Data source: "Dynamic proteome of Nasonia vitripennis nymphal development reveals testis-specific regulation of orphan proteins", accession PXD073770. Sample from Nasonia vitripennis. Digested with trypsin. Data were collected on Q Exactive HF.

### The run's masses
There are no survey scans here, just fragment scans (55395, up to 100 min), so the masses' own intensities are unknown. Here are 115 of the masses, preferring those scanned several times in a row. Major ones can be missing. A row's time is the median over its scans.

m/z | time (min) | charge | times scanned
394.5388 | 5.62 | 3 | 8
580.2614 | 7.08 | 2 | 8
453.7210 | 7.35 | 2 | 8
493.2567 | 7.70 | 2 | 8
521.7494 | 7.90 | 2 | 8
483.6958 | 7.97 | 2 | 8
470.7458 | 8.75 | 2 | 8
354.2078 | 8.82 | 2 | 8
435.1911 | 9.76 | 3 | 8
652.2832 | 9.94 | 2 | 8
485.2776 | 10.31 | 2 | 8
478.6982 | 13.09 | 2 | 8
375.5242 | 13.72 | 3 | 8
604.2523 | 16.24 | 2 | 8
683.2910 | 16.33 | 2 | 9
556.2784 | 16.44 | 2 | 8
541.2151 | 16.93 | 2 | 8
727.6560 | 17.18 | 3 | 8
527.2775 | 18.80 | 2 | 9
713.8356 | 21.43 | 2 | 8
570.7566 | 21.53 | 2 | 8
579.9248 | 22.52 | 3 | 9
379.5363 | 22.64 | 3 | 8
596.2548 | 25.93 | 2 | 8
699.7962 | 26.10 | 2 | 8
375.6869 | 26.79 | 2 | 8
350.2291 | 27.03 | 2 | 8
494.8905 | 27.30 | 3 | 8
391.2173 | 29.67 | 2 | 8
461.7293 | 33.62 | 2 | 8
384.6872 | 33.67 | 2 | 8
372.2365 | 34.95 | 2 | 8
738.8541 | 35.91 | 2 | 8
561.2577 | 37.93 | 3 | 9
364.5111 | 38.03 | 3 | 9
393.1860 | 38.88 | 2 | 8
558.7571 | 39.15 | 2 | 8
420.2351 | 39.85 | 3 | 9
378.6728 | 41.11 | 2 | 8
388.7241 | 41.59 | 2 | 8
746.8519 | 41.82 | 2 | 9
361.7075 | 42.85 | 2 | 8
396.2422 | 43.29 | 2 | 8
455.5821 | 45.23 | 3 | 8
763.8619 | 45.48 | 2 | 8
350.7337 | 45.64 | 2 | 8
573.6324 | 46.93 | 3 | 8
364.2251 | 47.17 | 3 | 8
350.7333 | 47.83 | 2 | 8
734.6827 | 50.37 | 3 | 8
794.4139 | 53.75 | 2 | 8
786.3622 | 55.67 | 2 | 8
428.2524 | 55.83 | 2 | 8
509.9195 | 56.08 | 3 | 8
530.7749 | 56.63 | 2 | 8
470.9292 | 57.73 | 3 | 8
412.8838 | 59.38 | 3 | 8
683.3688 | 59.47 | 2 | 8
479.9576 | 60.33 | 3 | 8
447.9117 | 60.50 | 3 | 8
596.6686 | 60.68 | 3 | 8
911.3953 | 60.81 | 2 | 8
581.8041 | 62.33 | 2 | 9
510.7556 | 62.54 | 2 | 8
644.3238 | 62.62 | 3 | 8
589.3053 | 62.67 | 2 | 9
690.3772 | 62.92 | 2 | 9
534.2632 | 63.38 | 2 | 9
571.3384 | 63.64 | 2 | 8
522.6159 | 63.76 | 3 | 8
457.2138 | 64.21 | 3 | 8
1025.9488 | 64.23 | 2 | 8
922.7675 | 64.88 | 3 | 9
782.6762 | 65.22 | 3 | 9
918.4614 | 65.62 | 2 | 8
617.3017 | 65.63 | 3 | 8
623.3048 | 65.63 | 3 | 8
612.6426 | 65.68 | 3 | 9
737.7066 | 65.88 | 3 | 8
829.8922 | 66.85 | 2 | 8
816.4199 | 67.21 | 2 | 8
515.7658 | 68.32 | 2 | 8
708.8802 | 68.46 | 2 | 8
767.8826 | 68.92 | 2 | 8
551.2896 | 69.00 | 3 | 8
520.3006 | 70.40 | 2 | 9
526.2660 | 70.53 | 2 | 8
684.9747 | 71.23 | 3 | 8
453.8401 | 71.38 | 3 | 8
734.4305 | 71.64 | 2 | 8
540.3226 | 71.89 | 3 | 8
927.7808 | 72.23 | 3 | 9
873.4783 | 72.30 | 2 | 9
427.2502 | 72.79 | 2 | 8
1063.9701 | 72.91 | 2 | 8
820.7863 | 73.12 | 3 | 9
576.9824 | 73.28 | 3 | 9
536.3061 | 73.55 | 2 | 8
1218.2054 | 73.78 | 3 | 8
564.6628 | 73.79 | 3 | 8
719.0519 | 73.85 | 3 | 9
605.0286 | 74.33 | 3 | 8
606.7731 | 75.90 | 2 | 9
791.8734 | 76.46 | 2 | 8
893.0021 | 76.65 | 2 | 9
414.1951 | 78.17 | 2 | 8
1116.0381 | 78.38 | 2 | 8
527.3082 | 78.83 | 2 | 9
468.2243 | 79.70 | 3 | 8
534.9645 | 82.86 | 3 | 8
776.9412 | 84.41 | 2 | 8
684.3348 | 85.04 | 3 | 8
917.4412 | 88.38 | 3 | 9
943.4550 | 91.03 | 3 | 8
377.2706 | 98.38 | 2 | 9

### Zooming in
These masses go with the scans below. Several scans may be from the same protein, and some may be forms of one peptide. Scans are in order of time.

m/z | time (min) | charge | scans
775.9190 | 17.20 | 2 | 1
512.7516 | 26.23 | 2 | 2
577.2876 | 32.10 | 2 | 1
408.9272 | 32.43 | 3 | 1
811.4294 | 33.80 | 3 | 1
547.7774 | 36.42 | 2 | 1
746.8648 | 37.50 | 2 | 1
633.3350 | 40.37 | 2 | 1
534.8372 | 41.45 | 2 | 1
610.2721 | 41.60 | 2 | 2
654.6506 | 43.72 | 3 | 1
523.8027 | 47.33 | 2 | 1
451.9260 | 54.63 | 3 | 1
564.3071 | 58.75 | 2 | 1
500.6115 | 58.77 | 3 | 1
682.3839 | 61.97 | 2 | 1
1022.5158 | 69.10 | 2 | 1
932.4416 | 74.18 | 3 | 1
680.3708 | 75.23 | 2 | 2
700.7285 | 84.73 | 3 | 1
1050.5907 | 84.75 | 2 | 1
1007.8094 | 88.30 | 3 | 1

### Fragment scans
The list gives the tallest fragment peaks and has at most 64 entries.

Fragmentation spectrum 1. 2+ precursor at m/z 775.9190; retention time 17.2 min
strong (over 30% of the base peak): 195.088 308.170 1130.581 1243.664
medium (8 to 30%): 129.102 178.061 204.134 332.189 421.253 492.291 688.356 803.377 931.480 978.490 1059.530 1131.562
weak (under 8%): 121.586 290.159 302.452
Candidates:
  GHILAQKDDIQQGK (99%)
Identified fragments:
195.088 → b2+
308.170 → b3+
1130.581 → y10+
1243.664 → y11+
421.253 → b4+
931.480 → y8+
492.291 → b5+
803.377 → y7+
978.490 → b9+
688.356 → y6+
129.102 → y1-H2O+
332.189 → y3+
1059.530 → y9+
204.134 → y2+
290.159 → b3-H2O+

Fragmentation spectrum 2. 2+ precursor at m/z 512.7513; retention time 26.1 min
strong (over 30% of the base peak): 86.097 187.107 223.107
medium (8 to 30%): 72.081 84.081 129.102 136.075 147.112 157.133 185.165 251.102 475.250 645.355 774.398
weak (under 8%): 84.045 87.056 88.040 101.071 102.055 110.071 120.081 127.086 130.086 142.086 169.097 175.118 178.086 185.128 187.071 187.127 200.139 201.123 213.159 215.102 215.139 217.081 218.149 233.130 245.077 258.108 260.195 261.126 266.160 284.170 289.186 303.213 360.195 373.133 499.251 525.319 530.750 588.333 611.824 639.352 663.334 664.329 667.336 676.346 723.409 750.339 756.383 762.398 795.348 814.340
Candidates:
  SYEGIGEAAK (99%)
Identified fragments:
223.107 → a2+
86.097 → L/I immonium
645.355 → y7+
774.398 → y8+
251.102 → b2+
129.102 → y1-H2O+
136.075 → Y immonium
475.250 → y5+
147.112 → y1+
84.081 → K-NH3 immonium
130.086 → y1-NH3+
289.186 → y3+
756.383 → y8-H2O+
218.149 → y2+
258.108 → int GEA
102.055 → E immonium
588.333 → y6+
187.071 → int EG
84.045 → E-H2O immonium
201.123 → y2-NH3+
200.139 → y2-H2O+

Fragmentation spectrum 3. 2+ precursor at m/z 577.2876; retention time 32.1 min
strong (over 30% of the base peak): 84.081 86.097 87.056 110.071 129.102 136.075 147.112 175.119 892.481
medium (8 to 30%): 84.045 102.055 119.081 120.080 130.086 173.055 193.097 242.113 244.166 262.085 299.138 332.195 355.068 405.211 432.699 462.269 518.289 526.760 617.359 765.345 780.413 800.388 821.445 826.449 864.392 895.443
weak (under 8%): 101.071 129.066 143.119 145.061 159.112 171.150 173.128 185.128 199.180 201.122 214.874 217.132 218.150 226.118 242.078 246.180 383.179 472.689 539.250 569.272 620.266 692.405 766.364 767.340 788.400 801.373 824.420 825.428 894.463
Candidates:
  TC(+57.02)AEEFLKR (85%)
Identified fragments:
86.097 → L/I immonium
892.481 → y7+
175.119 → y1+
84.081 → K-NH3 immonium
120.080 → F immonium
262.085 → b2+
821.445 → y6+
84.045 → E-H2O immonium
526.760 → y8++
102.055 → E immonium
692.405 → y5+

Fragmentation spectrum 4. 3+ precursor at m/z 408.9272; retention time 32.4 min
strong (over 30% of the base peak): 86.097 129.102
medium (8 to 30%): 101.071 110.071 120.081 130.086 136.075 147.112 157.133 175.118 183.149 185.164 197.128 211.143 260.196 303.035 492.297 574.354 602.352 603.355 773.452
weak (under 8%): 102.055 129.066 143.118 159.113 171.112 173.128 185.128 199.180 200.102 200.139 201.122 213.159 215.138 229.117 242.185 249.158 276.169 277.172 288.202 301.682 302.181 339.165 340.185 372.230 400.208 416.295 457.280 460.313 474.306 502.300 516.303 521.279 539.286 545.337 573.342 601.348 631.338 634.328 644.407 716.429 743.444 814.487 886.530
Candidates:
  LKPIEVELKR (99%)
Identified fragments:
86.097 → L/I immonium
773.452 → y6+
492.297 → y8++
175.118 → y1+
886.530 → y7+
644.407 → y5+
242.185 → b2+
340.185 → int PIE
545.337 → y4+
102.055 → E immonium
200.139 → y3-NH3++
416.295 → y3+

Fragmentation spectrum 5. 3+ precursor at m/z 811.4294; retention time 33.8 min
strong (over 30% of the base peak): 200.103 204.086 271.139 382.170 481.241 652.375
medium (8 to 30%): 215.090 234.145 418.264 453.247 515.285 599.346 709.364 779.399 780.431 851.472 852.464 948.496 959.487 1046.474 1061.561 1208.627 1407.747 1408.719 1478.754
Candidates:
  QAAQVQTQVAAQTQQAQPHALSK (90%)
Identified fragments:
652.375 → y6+
200.103 → b2+
382.170 → b4-NH3+
481.241 → b5-NH3+
271.139 → b3+
1208.627 → y11+
1478.754 → y14+
851.472 → y8+
1407.747 → y13+
418.264 → y4+
959.487 → y18-NH3++
234.145 → y2+
709.364 → b7-H2O+
780.431 → y7+

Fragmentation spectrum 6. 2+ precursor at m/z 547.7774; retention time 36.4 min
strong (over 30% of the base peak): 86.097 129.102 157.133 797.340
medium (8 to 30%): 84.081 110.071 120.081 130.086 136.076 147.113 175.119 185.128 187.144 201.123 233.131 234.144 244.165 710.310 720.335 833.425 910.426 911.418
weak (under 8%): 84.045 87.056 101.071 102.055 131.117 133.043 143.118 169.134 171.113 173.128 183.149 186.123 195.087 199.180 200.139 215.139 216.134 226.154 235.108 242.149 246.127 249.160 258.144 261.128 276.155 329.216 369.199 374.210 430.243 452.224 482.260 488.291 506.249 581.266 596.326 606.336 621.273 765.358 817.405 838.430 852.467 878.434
Candidates:
  ALISEENYR (99%)
Identified fragments:
86.097 → L/I immonium
797.340 → y6+
157.133 → a2+
185.128 → b2+
136.076 → Y immonium
910.426 → y7+
175.119 → y1+
710.310 → y5+
581.266 → y4+
84.045 → E-H2O immonium
102.055 → E immonium
87.056 → N immonium
452.224 → y3+

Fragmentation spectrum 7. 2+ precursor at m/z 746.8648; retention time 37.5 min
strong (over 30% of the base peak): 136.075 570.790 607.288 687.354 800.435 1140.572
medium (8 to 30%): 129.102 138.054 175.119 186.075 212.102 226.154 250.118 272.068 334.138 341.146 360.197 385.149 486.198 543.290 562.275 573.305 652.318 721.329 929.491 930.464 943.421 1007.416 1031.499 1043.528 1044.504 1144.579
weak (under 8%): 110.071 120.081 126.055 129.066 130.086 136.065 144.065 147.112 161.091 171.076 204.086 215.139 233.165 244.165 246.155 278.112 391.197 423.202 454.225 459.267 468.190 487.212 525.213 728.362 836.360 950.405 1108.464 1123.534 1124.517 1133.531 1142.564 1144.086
Candidates:
  STYPNELNNVNAR selected as M+1 (99%)
Identified fragments:
136.075 → Y immonium
1140.572 → y10+
570.790 → y10++
687.354 → y6+
800.435 → y7+
1043.528 → y9+
341.146 → int PNE
929.491 → y8+
212.102 → int PN
360.197 → y3+
334.138 → b3-H2O+
175.119 → y1+
652.318 → y11++
573.305 → y5+
562.275 → y10-NH3++
246.155 → y2+
1123.534 → y10-NH3+
459.267 → y4+
171.076 → b2-H2O+
454.225 → int PNEL
161.091 → a2+

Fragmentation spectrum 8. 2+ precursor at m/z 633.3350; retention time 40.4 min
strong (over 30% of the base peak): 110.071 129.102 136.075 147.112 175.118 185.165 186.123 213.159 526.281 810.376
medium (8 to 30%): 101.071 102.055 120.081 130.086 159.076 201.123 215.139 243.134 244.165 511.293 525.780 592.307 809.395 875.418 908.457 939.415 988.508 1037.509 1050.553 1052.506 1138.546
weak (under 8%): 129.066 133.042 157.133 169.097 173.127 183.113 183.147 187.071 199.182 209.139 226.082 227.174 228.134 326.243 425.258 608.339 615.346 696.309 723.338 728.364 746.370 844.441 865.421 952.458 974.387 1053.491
Candidates:
  VLIESSINSM(+15.99)R selected as M+1 (99%)
Identified fragments:
185.165 → a2+
213.159 → b2+
810.376 → y7+
175.118 → y1+
939.415 → y8+
1052.506 → y9+
875.418 → y8-CH4SO+
102.055 → E immonium
988.508 → y9-CH4SO+
723.338 → y6+
326.243 → b3+

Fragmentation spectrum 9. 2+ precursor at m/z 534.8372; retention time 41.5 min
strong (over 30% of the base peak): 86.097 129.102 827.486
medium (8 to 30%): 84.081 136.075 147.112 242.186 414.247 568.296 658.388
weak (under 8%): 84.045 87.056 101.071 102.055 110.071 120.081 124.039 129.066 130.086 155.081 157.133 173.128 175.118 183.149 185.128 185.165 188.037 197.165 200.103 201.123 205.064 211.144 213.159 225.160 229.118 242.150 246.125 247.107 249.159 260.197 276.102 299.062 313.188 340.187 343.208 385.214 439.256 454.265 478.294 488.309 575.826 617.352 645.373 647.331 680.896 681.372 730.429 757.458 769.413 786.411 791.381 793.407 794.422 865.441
Relative to scan 4, the neutral mass is about 156.10 Da lighter. Recurring here: that scan's b2+. Shifted by that mass, divided by the ion's charge: scan 4's y3+ to 260.197 (y2+ here), y5+ to 488.309 (y4+ here), y6+ to 617.352 (y5+ here), y7+ to 730.429 (y6+ here), y8++ to 414.247 (y7++ here).
Candidates:
  LKPIEVELK (99%)
Identified fragments:
129.102 → y1-H2O+
827.486 → y7+
86.097 → L/I immonium
84.081 → K-NH3 immonium
414.247 → y7++
242.186 → b2+
147.112 → y1+
568.296 → int PIEVE
130.086 → y1-NH3+
260.197 → y2+
617.352 → y5+
102.055 → E immonium
84.045 → E-H2O immonium
340.187 → int PIE
439.256 → int PIEV
478.294 → y8++
730.429 → y6+
225.160 → b2-NH3+
488.309 → y4+
Likely co-fragmented peptide: GAALVAAVAAQK [z=2] - b2+ 129.066, b3+ 200.103, b4+ 313.188, y7+ 658.388, y8+ 757.458

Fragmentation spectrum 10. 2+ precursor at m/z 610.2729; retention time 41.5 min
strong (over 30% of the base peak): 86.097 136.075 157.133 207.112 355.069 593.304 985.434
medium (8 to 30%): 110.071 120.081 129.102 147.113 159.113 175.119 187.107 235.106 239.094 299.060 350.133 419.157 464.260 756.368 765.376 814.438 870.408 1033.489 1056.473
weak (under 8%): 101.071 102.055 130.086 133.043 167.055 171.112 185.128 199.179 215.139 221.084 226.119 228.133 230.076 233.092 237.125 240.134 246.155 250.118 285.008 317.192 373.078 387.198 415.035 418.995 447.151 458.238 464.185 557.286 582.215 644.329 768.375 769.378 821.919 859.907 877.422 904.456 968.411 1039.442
Candidates:
  YADNYEFAAR (99%)
Identified fragments:
136.075 → Y immonium
207.112 → a2+
985.434 → y8+
593.304 → y5+
464.260 → y4+
235.106 → b2+
756.368 → y6+
175.119 → y1+
1056.473 → y9+
870.408 → y7+
120.081 → F immonium
350.133 → b3+
102.055 → E immonium
968.411 → y8-NH3+
317.192 → y3+
246.155 → y2+
230.076 → int DN
447.151 → b4-NH3+
1039.442 → y9-NH3+

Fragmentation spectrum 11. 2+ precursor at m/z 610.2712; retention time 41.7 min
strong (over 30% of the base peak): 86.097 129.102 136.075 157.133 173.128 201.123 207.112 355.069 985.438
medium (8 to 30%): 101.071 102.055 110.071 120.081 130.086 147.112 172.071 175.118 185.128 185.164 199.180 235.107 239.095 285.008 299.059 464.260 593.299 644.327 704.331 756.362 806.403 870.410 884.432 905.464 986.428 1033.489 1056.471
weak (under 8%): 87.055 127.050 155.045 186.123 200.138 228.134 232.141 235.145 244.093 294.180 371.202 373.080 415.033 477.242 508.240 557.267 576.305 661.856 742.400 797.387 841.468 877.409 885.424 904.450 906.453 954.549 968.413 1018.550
Same precursor as scan 10 and at about the same time. Shared peaks include that scan's b2+, y1+, y4+, y5+, y6+, y7+, y8+ and y9+.
Candidates:
  YADNYEFAAR (99%)
Identified fragments:
136.075 → Y immonium
207.112 → a2+
985.438 → y8+
120.081 → F immonium
464.260 → y4+
593.299 → y5+
235.107 → b2+
175.118 → y1+
756.362 → y6+
1056.471 → y9+
870.410 → y7+
102.055 → E immonium
968.413 → y8-NH3+
87.055 → N immonium

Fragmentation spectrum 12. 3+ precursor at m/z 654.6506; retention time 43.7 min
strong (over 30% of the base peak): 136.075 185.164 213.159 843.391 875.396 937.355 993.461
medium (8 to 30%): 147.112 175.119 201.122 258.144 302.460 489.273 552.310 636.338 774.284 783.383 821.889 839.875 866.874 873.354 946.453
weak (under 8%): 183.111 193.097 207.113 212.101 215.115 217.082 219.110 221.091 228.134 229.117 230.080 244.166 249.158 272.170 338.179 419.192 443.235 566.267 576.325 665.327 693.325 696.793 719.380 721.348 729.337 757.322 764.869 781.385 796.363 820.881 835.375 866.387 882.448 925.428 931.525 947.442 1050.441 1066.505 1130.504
Candidates:
  LVASSLM(+15.99)NHPDNDYLTR (99%)
Identified fragments:
185.164 → a2+
993.461 → y8+
875.396 → y15++
213.159 → b2+
843.391 → y15-CH4SO++
136.075 → Y immonium
175.119 → y1+
258.144 → int VAS
839.875 → y14++
552.310 → y4+
201.122 → int SL
866.874 → y15-NH3++
1130.504 → y9+
781.385 → y6+
866.387 → y15-H2O++
835.375 → b15-NH3++
796.363 → y13++
183.111 → int SL-H2O

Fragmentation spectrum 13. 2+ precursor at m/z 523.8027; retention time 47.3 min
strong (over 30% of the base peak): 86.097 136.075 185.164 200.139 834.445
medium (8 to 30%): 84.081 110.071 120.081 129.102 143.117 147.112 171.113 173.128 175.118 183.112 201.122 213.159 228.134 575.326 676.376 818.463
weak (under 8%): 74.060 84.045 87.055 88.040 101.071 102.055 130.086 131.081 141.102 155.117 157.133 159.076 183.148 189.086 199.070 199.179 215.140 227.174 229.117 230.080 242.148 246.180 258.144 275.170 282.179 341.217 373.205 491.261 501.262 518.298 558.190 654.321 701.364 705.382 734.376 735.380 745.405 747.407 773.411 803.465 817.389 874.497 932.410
Candidates:
  LVSATGPFVR (99%)
Identified fragments:
86.097 → L/I immonium
185.164 → a2+
834.445 → y8+
213.159 → b2+
120.081 → F immonium
575.326 → y5+
175.118 → y1+
676.376 → y6+
74.060 → T immonium
159.076 → int SA
747.407 → y7+
131.081 → int SA-CO
282.179 → b3-H2O+
773.411 → b8+
258.144 → int VSA

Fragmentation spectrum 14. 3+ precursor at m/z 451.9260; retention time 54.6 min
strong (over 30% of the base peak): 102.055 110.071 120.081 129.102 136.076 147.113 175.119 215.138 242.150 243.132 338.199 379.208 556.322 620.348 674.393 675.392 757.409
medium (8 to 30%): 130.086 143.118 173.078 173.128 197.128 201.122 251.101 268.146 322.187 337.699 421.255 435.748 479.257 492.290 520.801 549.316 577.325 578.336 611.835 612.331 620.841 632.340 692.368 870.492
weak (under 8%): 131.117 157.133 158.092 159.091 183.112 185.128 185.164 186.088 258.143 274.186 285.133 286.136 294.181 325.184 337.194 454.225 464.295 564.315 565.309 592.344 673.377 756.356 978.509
Candidates:
  LEAGLLHAQFVR (99%)
Identified fragments:
757.409 → y6+
215.138 → a2+
120.081 → F immonium
175.119 → y1+
620.348 → y5+
379.208 → y6++
556.322 → y10++
243.132 → b2+
110.071 → H immonium
102.055 → E immonium
242.150 → int AGL
322.187 → int LHA
870.492 → y7+
549.316 → y4+
612.331 → y11-NH3++
611.835 → y11-H2O++
620.841 → y11++
520.801 → y9++
435.748 → y7++
492.290 → y8++
421.255 → y3+
158.092 → y1-NH3+
274.186 → y2+

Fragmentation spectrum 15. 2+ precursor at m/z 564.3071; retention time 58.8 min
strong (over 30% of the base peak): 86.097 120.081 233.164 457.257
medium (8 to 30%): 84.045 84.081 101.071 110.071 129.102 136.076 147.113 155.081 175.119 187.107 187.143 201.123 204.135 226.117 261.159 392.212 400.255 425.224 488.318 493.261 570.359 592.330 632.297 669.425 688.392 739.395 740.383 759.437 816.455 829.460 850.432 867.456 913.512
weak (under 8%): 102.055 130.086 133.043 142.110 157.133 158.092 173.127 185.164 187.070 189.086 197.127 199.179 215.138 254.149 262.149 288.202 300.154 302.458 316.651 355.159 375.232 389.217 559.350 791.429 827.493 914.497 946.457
Candidates:
  DVPGAEALISR (99%)
Identified fragments:
86.097 → L/I immonium
457.257 → y9++
187.107 → a2+
816.455 → y8+
175.119 → y1+
84.045 → E-H2O immonium
913.512 → y9+
488.318 → y4+
759.437 → y7+
226.117 → int PGA
688.392 → y6+
102.055 → E immonium
559.350 → y5+
355.159 → int PGAE
254.149 → int VPG
375.232 → y3+
158.092 → y1-NH3+
262.149 → y2+

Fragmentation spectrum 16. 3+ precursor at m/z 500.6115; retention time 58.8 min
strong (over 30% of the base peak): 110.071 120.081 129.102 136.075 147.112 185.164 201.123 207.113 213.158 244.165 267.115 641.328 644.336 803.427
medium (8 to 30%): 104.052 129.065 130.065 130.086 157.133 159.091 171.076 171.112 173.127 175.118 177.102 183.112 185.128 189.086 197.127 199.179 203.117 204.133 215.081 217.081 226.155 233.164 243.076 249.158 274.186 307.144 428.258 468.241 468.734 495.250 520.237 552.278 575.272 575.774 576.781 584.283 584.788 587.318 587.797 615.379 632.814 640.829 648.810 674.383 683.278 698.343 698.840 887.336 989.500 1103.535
Candidates:
  IVLANWEELKER (99%)
Identified fragments:
185.164 → a2+
644.336 → y10++
213.158 → b2+
803.427 → y6+
175.118 → y1+
552.278 → y8++
587.797 → y9++
674.383 → y5+
989.500 → y7+
1103.535 → y8+
159.091 → W immonium
495.250 → y7++

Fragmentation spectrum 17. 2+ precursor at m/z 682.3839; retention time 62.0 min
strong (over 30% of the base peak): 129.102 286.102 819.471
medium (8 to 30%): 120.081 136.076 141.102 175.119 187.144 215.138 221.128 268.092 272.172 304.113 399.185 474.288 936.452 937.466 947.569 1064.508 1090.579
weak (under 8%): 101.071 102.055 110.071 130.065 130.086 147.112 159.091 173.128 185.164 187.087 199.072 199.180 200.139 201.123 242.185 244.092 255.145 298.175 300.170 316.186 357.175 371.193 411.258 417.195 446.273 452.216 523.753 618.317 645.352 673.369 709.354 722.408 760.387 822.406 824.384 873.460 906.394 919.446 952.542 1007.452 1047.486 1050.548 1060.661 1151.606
Candidates:
  (+42.01)-SSSLKPYLTAVR (99%)
Identified fragments:
819.471 → y7+
286.102 → b3-H2O+
304.113 → b3+
175.119 → y1+
947.569 → y8+
399.185 → b4-H2O+
136.076 → Y immonium
1090.579 → b10+
474.288 → y8++
199.072 → b2-H2O+
242.185 → int LK
201.123 → int SL
673.369 → precursor-H2O++
173.128 → int SL-CO
102.055 → a1+
1060.661 → y9+
417.195 → b4+
446.273 → y4+
Likely co-fragmented peptide: TLTIIDSGIGM(+15.99)TK [z=2] - y1+ 147.112, b2+ 215.138, b3+ 316.186, y4+ 452.216, y7+ 709.354, y8+ 824.384, y9+ 937.466, y10+ 1050.548

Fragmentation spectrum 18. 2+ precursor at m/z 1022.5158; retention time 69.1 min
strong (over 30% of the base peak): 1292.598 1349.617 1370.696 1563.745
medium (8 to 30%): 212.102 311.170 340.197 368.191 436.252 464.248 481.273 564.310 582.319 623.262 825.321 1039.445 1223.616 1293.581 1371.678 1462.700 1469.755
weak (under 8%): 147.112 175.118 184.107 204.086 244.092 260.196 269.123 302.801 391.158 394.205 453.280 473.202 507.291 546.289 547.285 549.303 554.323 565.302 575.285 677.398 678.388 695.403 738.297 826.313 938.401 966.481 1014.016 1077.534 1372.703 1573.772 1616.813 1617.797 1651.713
Candidates:
  IGPNVTIGPGVTLSDGC(+57.02)C(+57.02)VK (99%)
Identified fragments:
1349.617 → y13+
1292.598 → y12+
1563.745 → y15+
1462.700 → y14+
623.262 → y5+
564.310 → b6-H2O+
481.273 → b5+
368.191 → int GPNV
212.102 → int PN
464.248 → b5-NH3+
582.319 → b6+
825.321 → y7+
1039.445 → y9+
311.170 → int PNV
677.398 → b7-H2O+
147.112 → y1+
738.297 → y6+
1014.016 → precursor-NH3++
938.401 → y8+
453.280 → a5+
695.403 → b7+
565.302 → b6-NH3+
269.123 → int GPN
678.388 → b7-NH3+
554.323 → a6+
184.107 → int PN-CO
Likely co-fragmented peptide: LAQDFVFGETNKSEAFLK [z=2] - y2+ 260.196, b5+ 575.285, y11+ 1223.616, y12+ 1370.696, y13+ 1469.755

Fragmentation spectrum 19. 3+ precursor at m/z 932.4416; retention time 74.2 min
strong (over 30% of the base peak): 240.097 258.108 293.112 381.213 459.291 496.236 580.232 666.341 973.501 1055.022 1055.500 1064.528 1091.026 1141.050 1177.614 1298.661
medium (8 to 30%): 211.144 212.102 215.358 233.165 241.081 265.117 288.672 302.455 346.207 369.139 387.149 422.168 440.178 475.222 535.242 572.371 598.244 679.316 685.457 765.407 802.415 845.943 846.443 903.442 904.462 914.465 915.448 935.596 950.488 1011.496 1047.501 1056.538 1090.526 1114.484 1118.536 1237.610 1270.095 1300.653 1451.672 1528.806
Candidates:
  EQEQTASSEDYGQDYEHLLLLQAK (99%)
Identified fragments:
240.097 → b2-H2O+
1055.022 → y18++
258.108 → b2+
459.291 → y4+
1141.050 → y20++
1091.026 → y19++ iso1
1090.526 → y19++
572.371 → y5+
369.139 → b3-H2O+
846.443 → y14++ iso1
685.457 → y6+
935.596 → y8+
1011.496 → y17++
903.442 → y15++
598.244 → b5-H2O+
845.943 → y14++
346.207 → y3+
387.149 → b3+
241.081 → b2-NH3+

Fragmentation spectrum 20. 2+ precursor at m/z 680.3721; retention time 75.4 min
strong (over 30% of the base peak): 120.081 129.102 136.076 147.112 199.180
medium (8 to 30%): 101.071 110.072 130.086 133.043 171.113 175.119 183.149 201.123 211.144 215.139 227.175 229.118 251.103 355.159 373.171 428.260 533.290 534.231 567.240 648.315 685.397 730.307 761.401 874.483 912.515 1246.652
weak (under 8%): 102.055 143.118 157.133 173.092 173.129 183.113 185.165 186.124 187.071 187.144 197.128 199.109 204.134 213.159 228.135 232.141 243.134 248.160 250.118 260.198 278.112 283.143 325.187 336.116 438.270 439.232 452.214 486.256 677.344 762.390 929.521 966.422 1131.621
Candidates:
  IDGSLLIDGIDTK (99%)
Identified fragments:
129.102 → y1-H2O+
147.112 → y1+
201.123 → a2+
229.118 → b2+
130.086 → y1-NH3+
761.401 → y7+
874.483 → y8+
648.315 → y6+
533.290 → y5+
355.159 → b4-H2O+
1246.652 → y12+
373.171 → b4+
1131.621 → y11+
486.256 → b5+
248.160 → y2+

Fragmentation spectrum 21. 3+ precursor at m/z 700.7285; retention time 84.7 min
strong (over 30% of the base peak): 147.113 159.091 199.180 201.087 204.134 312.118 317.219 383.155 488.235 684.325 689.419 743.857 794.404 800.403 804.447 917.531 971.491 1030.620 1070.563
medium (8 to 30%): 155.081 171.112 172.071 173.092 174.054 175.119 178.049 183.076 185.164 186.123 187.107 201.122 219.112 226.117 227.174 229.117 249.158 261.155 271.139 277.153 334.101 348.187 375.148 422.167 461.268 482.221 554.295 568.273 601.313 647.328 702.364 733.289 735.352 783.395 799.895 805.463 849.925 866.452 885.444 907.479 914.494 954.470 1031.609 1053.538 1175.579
Candidates:
  LYNGPGVVGNVLIDSTAIIGK (90%)
Identified fragments:
804.447 → y8+
917.531 → y9+
1030.620 → y10+
317.219 → y3+
971.491 → b10+
1070.563 → b11+
147.113 → y1+
204.134 → y2+
689.419 → y7+
249.158 → a2+
1053.538 → b11-NH3+
375.148 → int DSTA
271.139 → int VGN
954.470 → b10-NH3+
186.123 → y2-H2O+
277.153 → b2+
187.107 → y2-NH3+

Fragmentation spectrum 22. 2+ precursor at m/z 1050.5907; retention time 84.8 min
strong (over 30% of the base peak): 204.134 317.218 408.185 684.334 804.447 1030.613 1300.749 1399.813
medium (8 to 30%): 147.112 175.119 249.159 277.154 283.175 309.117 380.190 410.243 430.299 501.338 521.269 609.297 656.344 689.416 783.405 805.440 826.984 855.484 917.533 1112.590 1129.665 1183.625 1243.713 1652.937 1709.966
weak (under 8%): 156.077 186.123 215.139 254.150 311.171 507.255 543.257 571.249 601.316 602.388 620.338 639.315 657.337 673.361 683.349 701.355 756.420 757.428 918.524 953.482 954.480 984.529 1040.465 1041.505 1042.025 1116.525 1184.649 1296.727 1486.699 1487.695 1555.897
The same neutral mass as scan 21, at another charge and at about the same time. Recurring here: that scan's b2+, y1+, y2+, y3+, y7+, y8+, y9+ and y10+.
Candidates:
  LYNGPGVVGNVLIDSTAIIGK (99%)
Identified fragments:
1300.749 → y13+
1399.813 → y14+
1030.613 → y10+
317.218 → y3+
804.447 → y8+
204.134 → y2+
684.334 → b7-NH3+
826.984 → y17++
249.159 → a2+
783.405 → b8-NH3+
917.533 → y9+
1129.665 → y11+
430.299 → y4+
1652.937 → y17+
689.416 → y7+
147.112 → y1+
1183.625 → b12+
1243.713 → y12+
855.484 → y18++
501.338 → y5+
277.154 → b2+
1709.966 → y18+
311.171 → int GPGV
254.150 → int PGV
701.355 → b7+
602.388 → y6+
683.349 → b7-H2O+
186.123 → y2-H2O+
954.480 → b10-NH3+
1296.727 → b13+
953.482 → b10-H2O+
673.361 → a7+
1555.897 → y16+

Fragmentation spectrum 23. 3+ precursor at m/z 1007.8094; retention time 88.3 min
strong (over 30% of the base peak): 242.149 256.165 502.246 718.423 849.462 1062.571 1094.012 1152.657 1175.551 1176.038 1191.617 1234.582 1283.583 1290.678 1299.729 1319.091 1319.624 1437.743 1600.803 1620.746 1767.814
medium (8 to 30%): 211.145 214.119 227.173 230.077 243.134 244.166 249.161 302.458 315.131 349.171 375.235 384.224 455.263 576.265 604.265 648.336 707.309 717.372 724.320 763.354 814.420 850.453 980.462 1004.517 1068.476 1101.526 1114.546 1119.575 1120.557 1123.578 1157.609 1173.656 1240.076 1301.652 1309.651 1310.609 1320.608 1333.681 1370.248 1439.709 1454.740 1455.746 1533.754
Candidates:
  AALQASEYYQQFSAEVDDLKDWLSDK selected as M+1 (99%)
Identified fragments:
1283.583 → y21++
1620.746 → y14+
1767.814 → y15+
1319.091 → y22++
1094.012 → y18++
1234.582 → y10+
1175.551 → y19++
256.165 → b3+
648.336 → y5+
1533.754 → y13+
1310.609 → y22-NH3++
1333.681 → y11+
1240.076 → y20++
1119.575 → y9+
349.171 → y3+
763.354 → y6+
384.224 → b4+
455.263 → b5+

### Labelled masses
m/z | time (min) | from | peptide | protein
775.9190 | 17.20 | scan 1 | GHILAQKDDIQQGK | GOLD domain-containing protein (A0A7M7G7R2)
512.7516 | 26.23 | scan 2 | SYEGIGEAAK | GOLD domain-containing protein (A0A7M7G7R2)
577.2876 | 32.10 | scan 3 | TC(+57.02)AEEFLKR | Actin-related protein 2/3 complex subunit 4 (A0A7M6UDE0)
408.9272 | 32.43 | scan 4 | LKPIEVELKR | GOLD domain-containing protein (A0A7M7G7R2)
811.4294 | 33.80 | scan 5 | QAAQVQTQVAAQTQQAQPHALSK | Karst (A0A7M7Q6I3)
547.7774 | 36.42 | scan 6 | ALISEENYR | Karst (A0A7M7Q6I3)
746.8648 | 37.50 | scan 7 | STYPNELNNVNAR selected as M+1 | Karst (A0A7M7Q6I3)
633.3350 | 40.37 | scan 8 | VLIESSINSM(+15.99)R selected as M+1 | Actin-related protein 2/3 complex subunit 4 (A0A7M6UDE0)
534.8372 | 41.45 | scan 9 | LKPIEVELK | GOLD domain-containing protein (A0A7M7G7R2)
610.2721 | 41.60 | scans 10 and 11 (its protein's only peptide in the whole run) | YADNYEFAAR | Dynein axonemal light chain 4 (A0A7M7G5Z3) (rests on one peptide)
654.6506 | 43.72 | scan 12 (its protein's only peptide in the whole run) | LVASSLM(+15.99)NHPDNDYLTR | Uncharacterized protein (A0A7M7G394) (rests on one peptide)
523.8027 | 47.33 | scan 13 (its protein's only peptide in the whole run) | LVSATGPFVR | Transmembrane protein 256 homolog (A0A7M7IQN5) (rests on one peptide)
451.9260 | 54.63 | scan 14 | LEAGLLHAQFVR | Karst (A0A7M7Q6I3)
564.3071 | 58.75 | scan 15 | DVPGAEALISR | Karst (A0A7M7Q6I3)
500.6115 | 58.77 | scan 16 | IVLANWEELKER | Karst (A0A7M7Q6I3)
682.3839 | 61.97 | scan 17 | (+42.01)-SSSLKPYLTAVR | Actin-related protein 2/3 complex subunit 4 (A0A7M6UDE0)
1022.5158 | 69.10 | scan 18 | IGPNVTIGPGVTLSDGC(+57.02)C(+57.02)VK | mannose-1-phosphate guanylyltransferase (A0A7M7GA95)
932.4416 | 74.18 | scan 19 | EQEQTASSEDYGQDYEHLLLLQAK | Karst (A0A7M7Q6I3)
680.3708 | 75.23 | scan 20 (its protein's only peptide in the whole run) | IDGSLLIDGIDTK | Uncharacterized protein (A0A7M7QX20) (rests on one peptide)
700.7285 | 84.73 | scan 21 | LYNGPGVVGNVLIDSTAIIGK | mannose-1-phosphate guanylyltransferase (A0A7M7GA95)
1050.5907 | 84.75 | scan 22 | LYNGPGVVGNVLIDSTAIIGK | mannose-1-phosphate guanylyltransferase (A0A7M7GA95)
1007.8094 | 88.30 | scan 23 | AALQASEYYQQFSAEVDDLKDWLSDK selected as M+1 | Karst (A0A7M7Q6I3)

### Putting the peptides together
- Scans 1, 2, 4 and 9: 4 peptides of GOLD domain-containing protein (100114539, A0A7M7G7R2). These scans cover residues 65-78 and 123-142 of its 208 residues.
- Scans 3, 8 and 17: 3 peptides of Actin-related protein 2/3 complex subunit 4 (A0A7M6UDE0). These scans cover residues 2-13, 61-71 and 159-167 of its 168 residues.
- Scans 5, 6, 7, 14, 15, 16, 19 and 23: 8 peptides of Karst (A0A7M7Q6I3). These scans cover residues 630-652, 1231-1243, 1474-1499, 1544-1552, 1921-1944, 2110-2121, 2341-2352 and 3543-3553 of its 4307 residues.
- Scans 18, 21 and 22: 2 peptides of mannose-1-phosphate guanylyltransferase (A0A7M7GA95). These scans cover residues 253-273 and 277-296 of its 369 residues.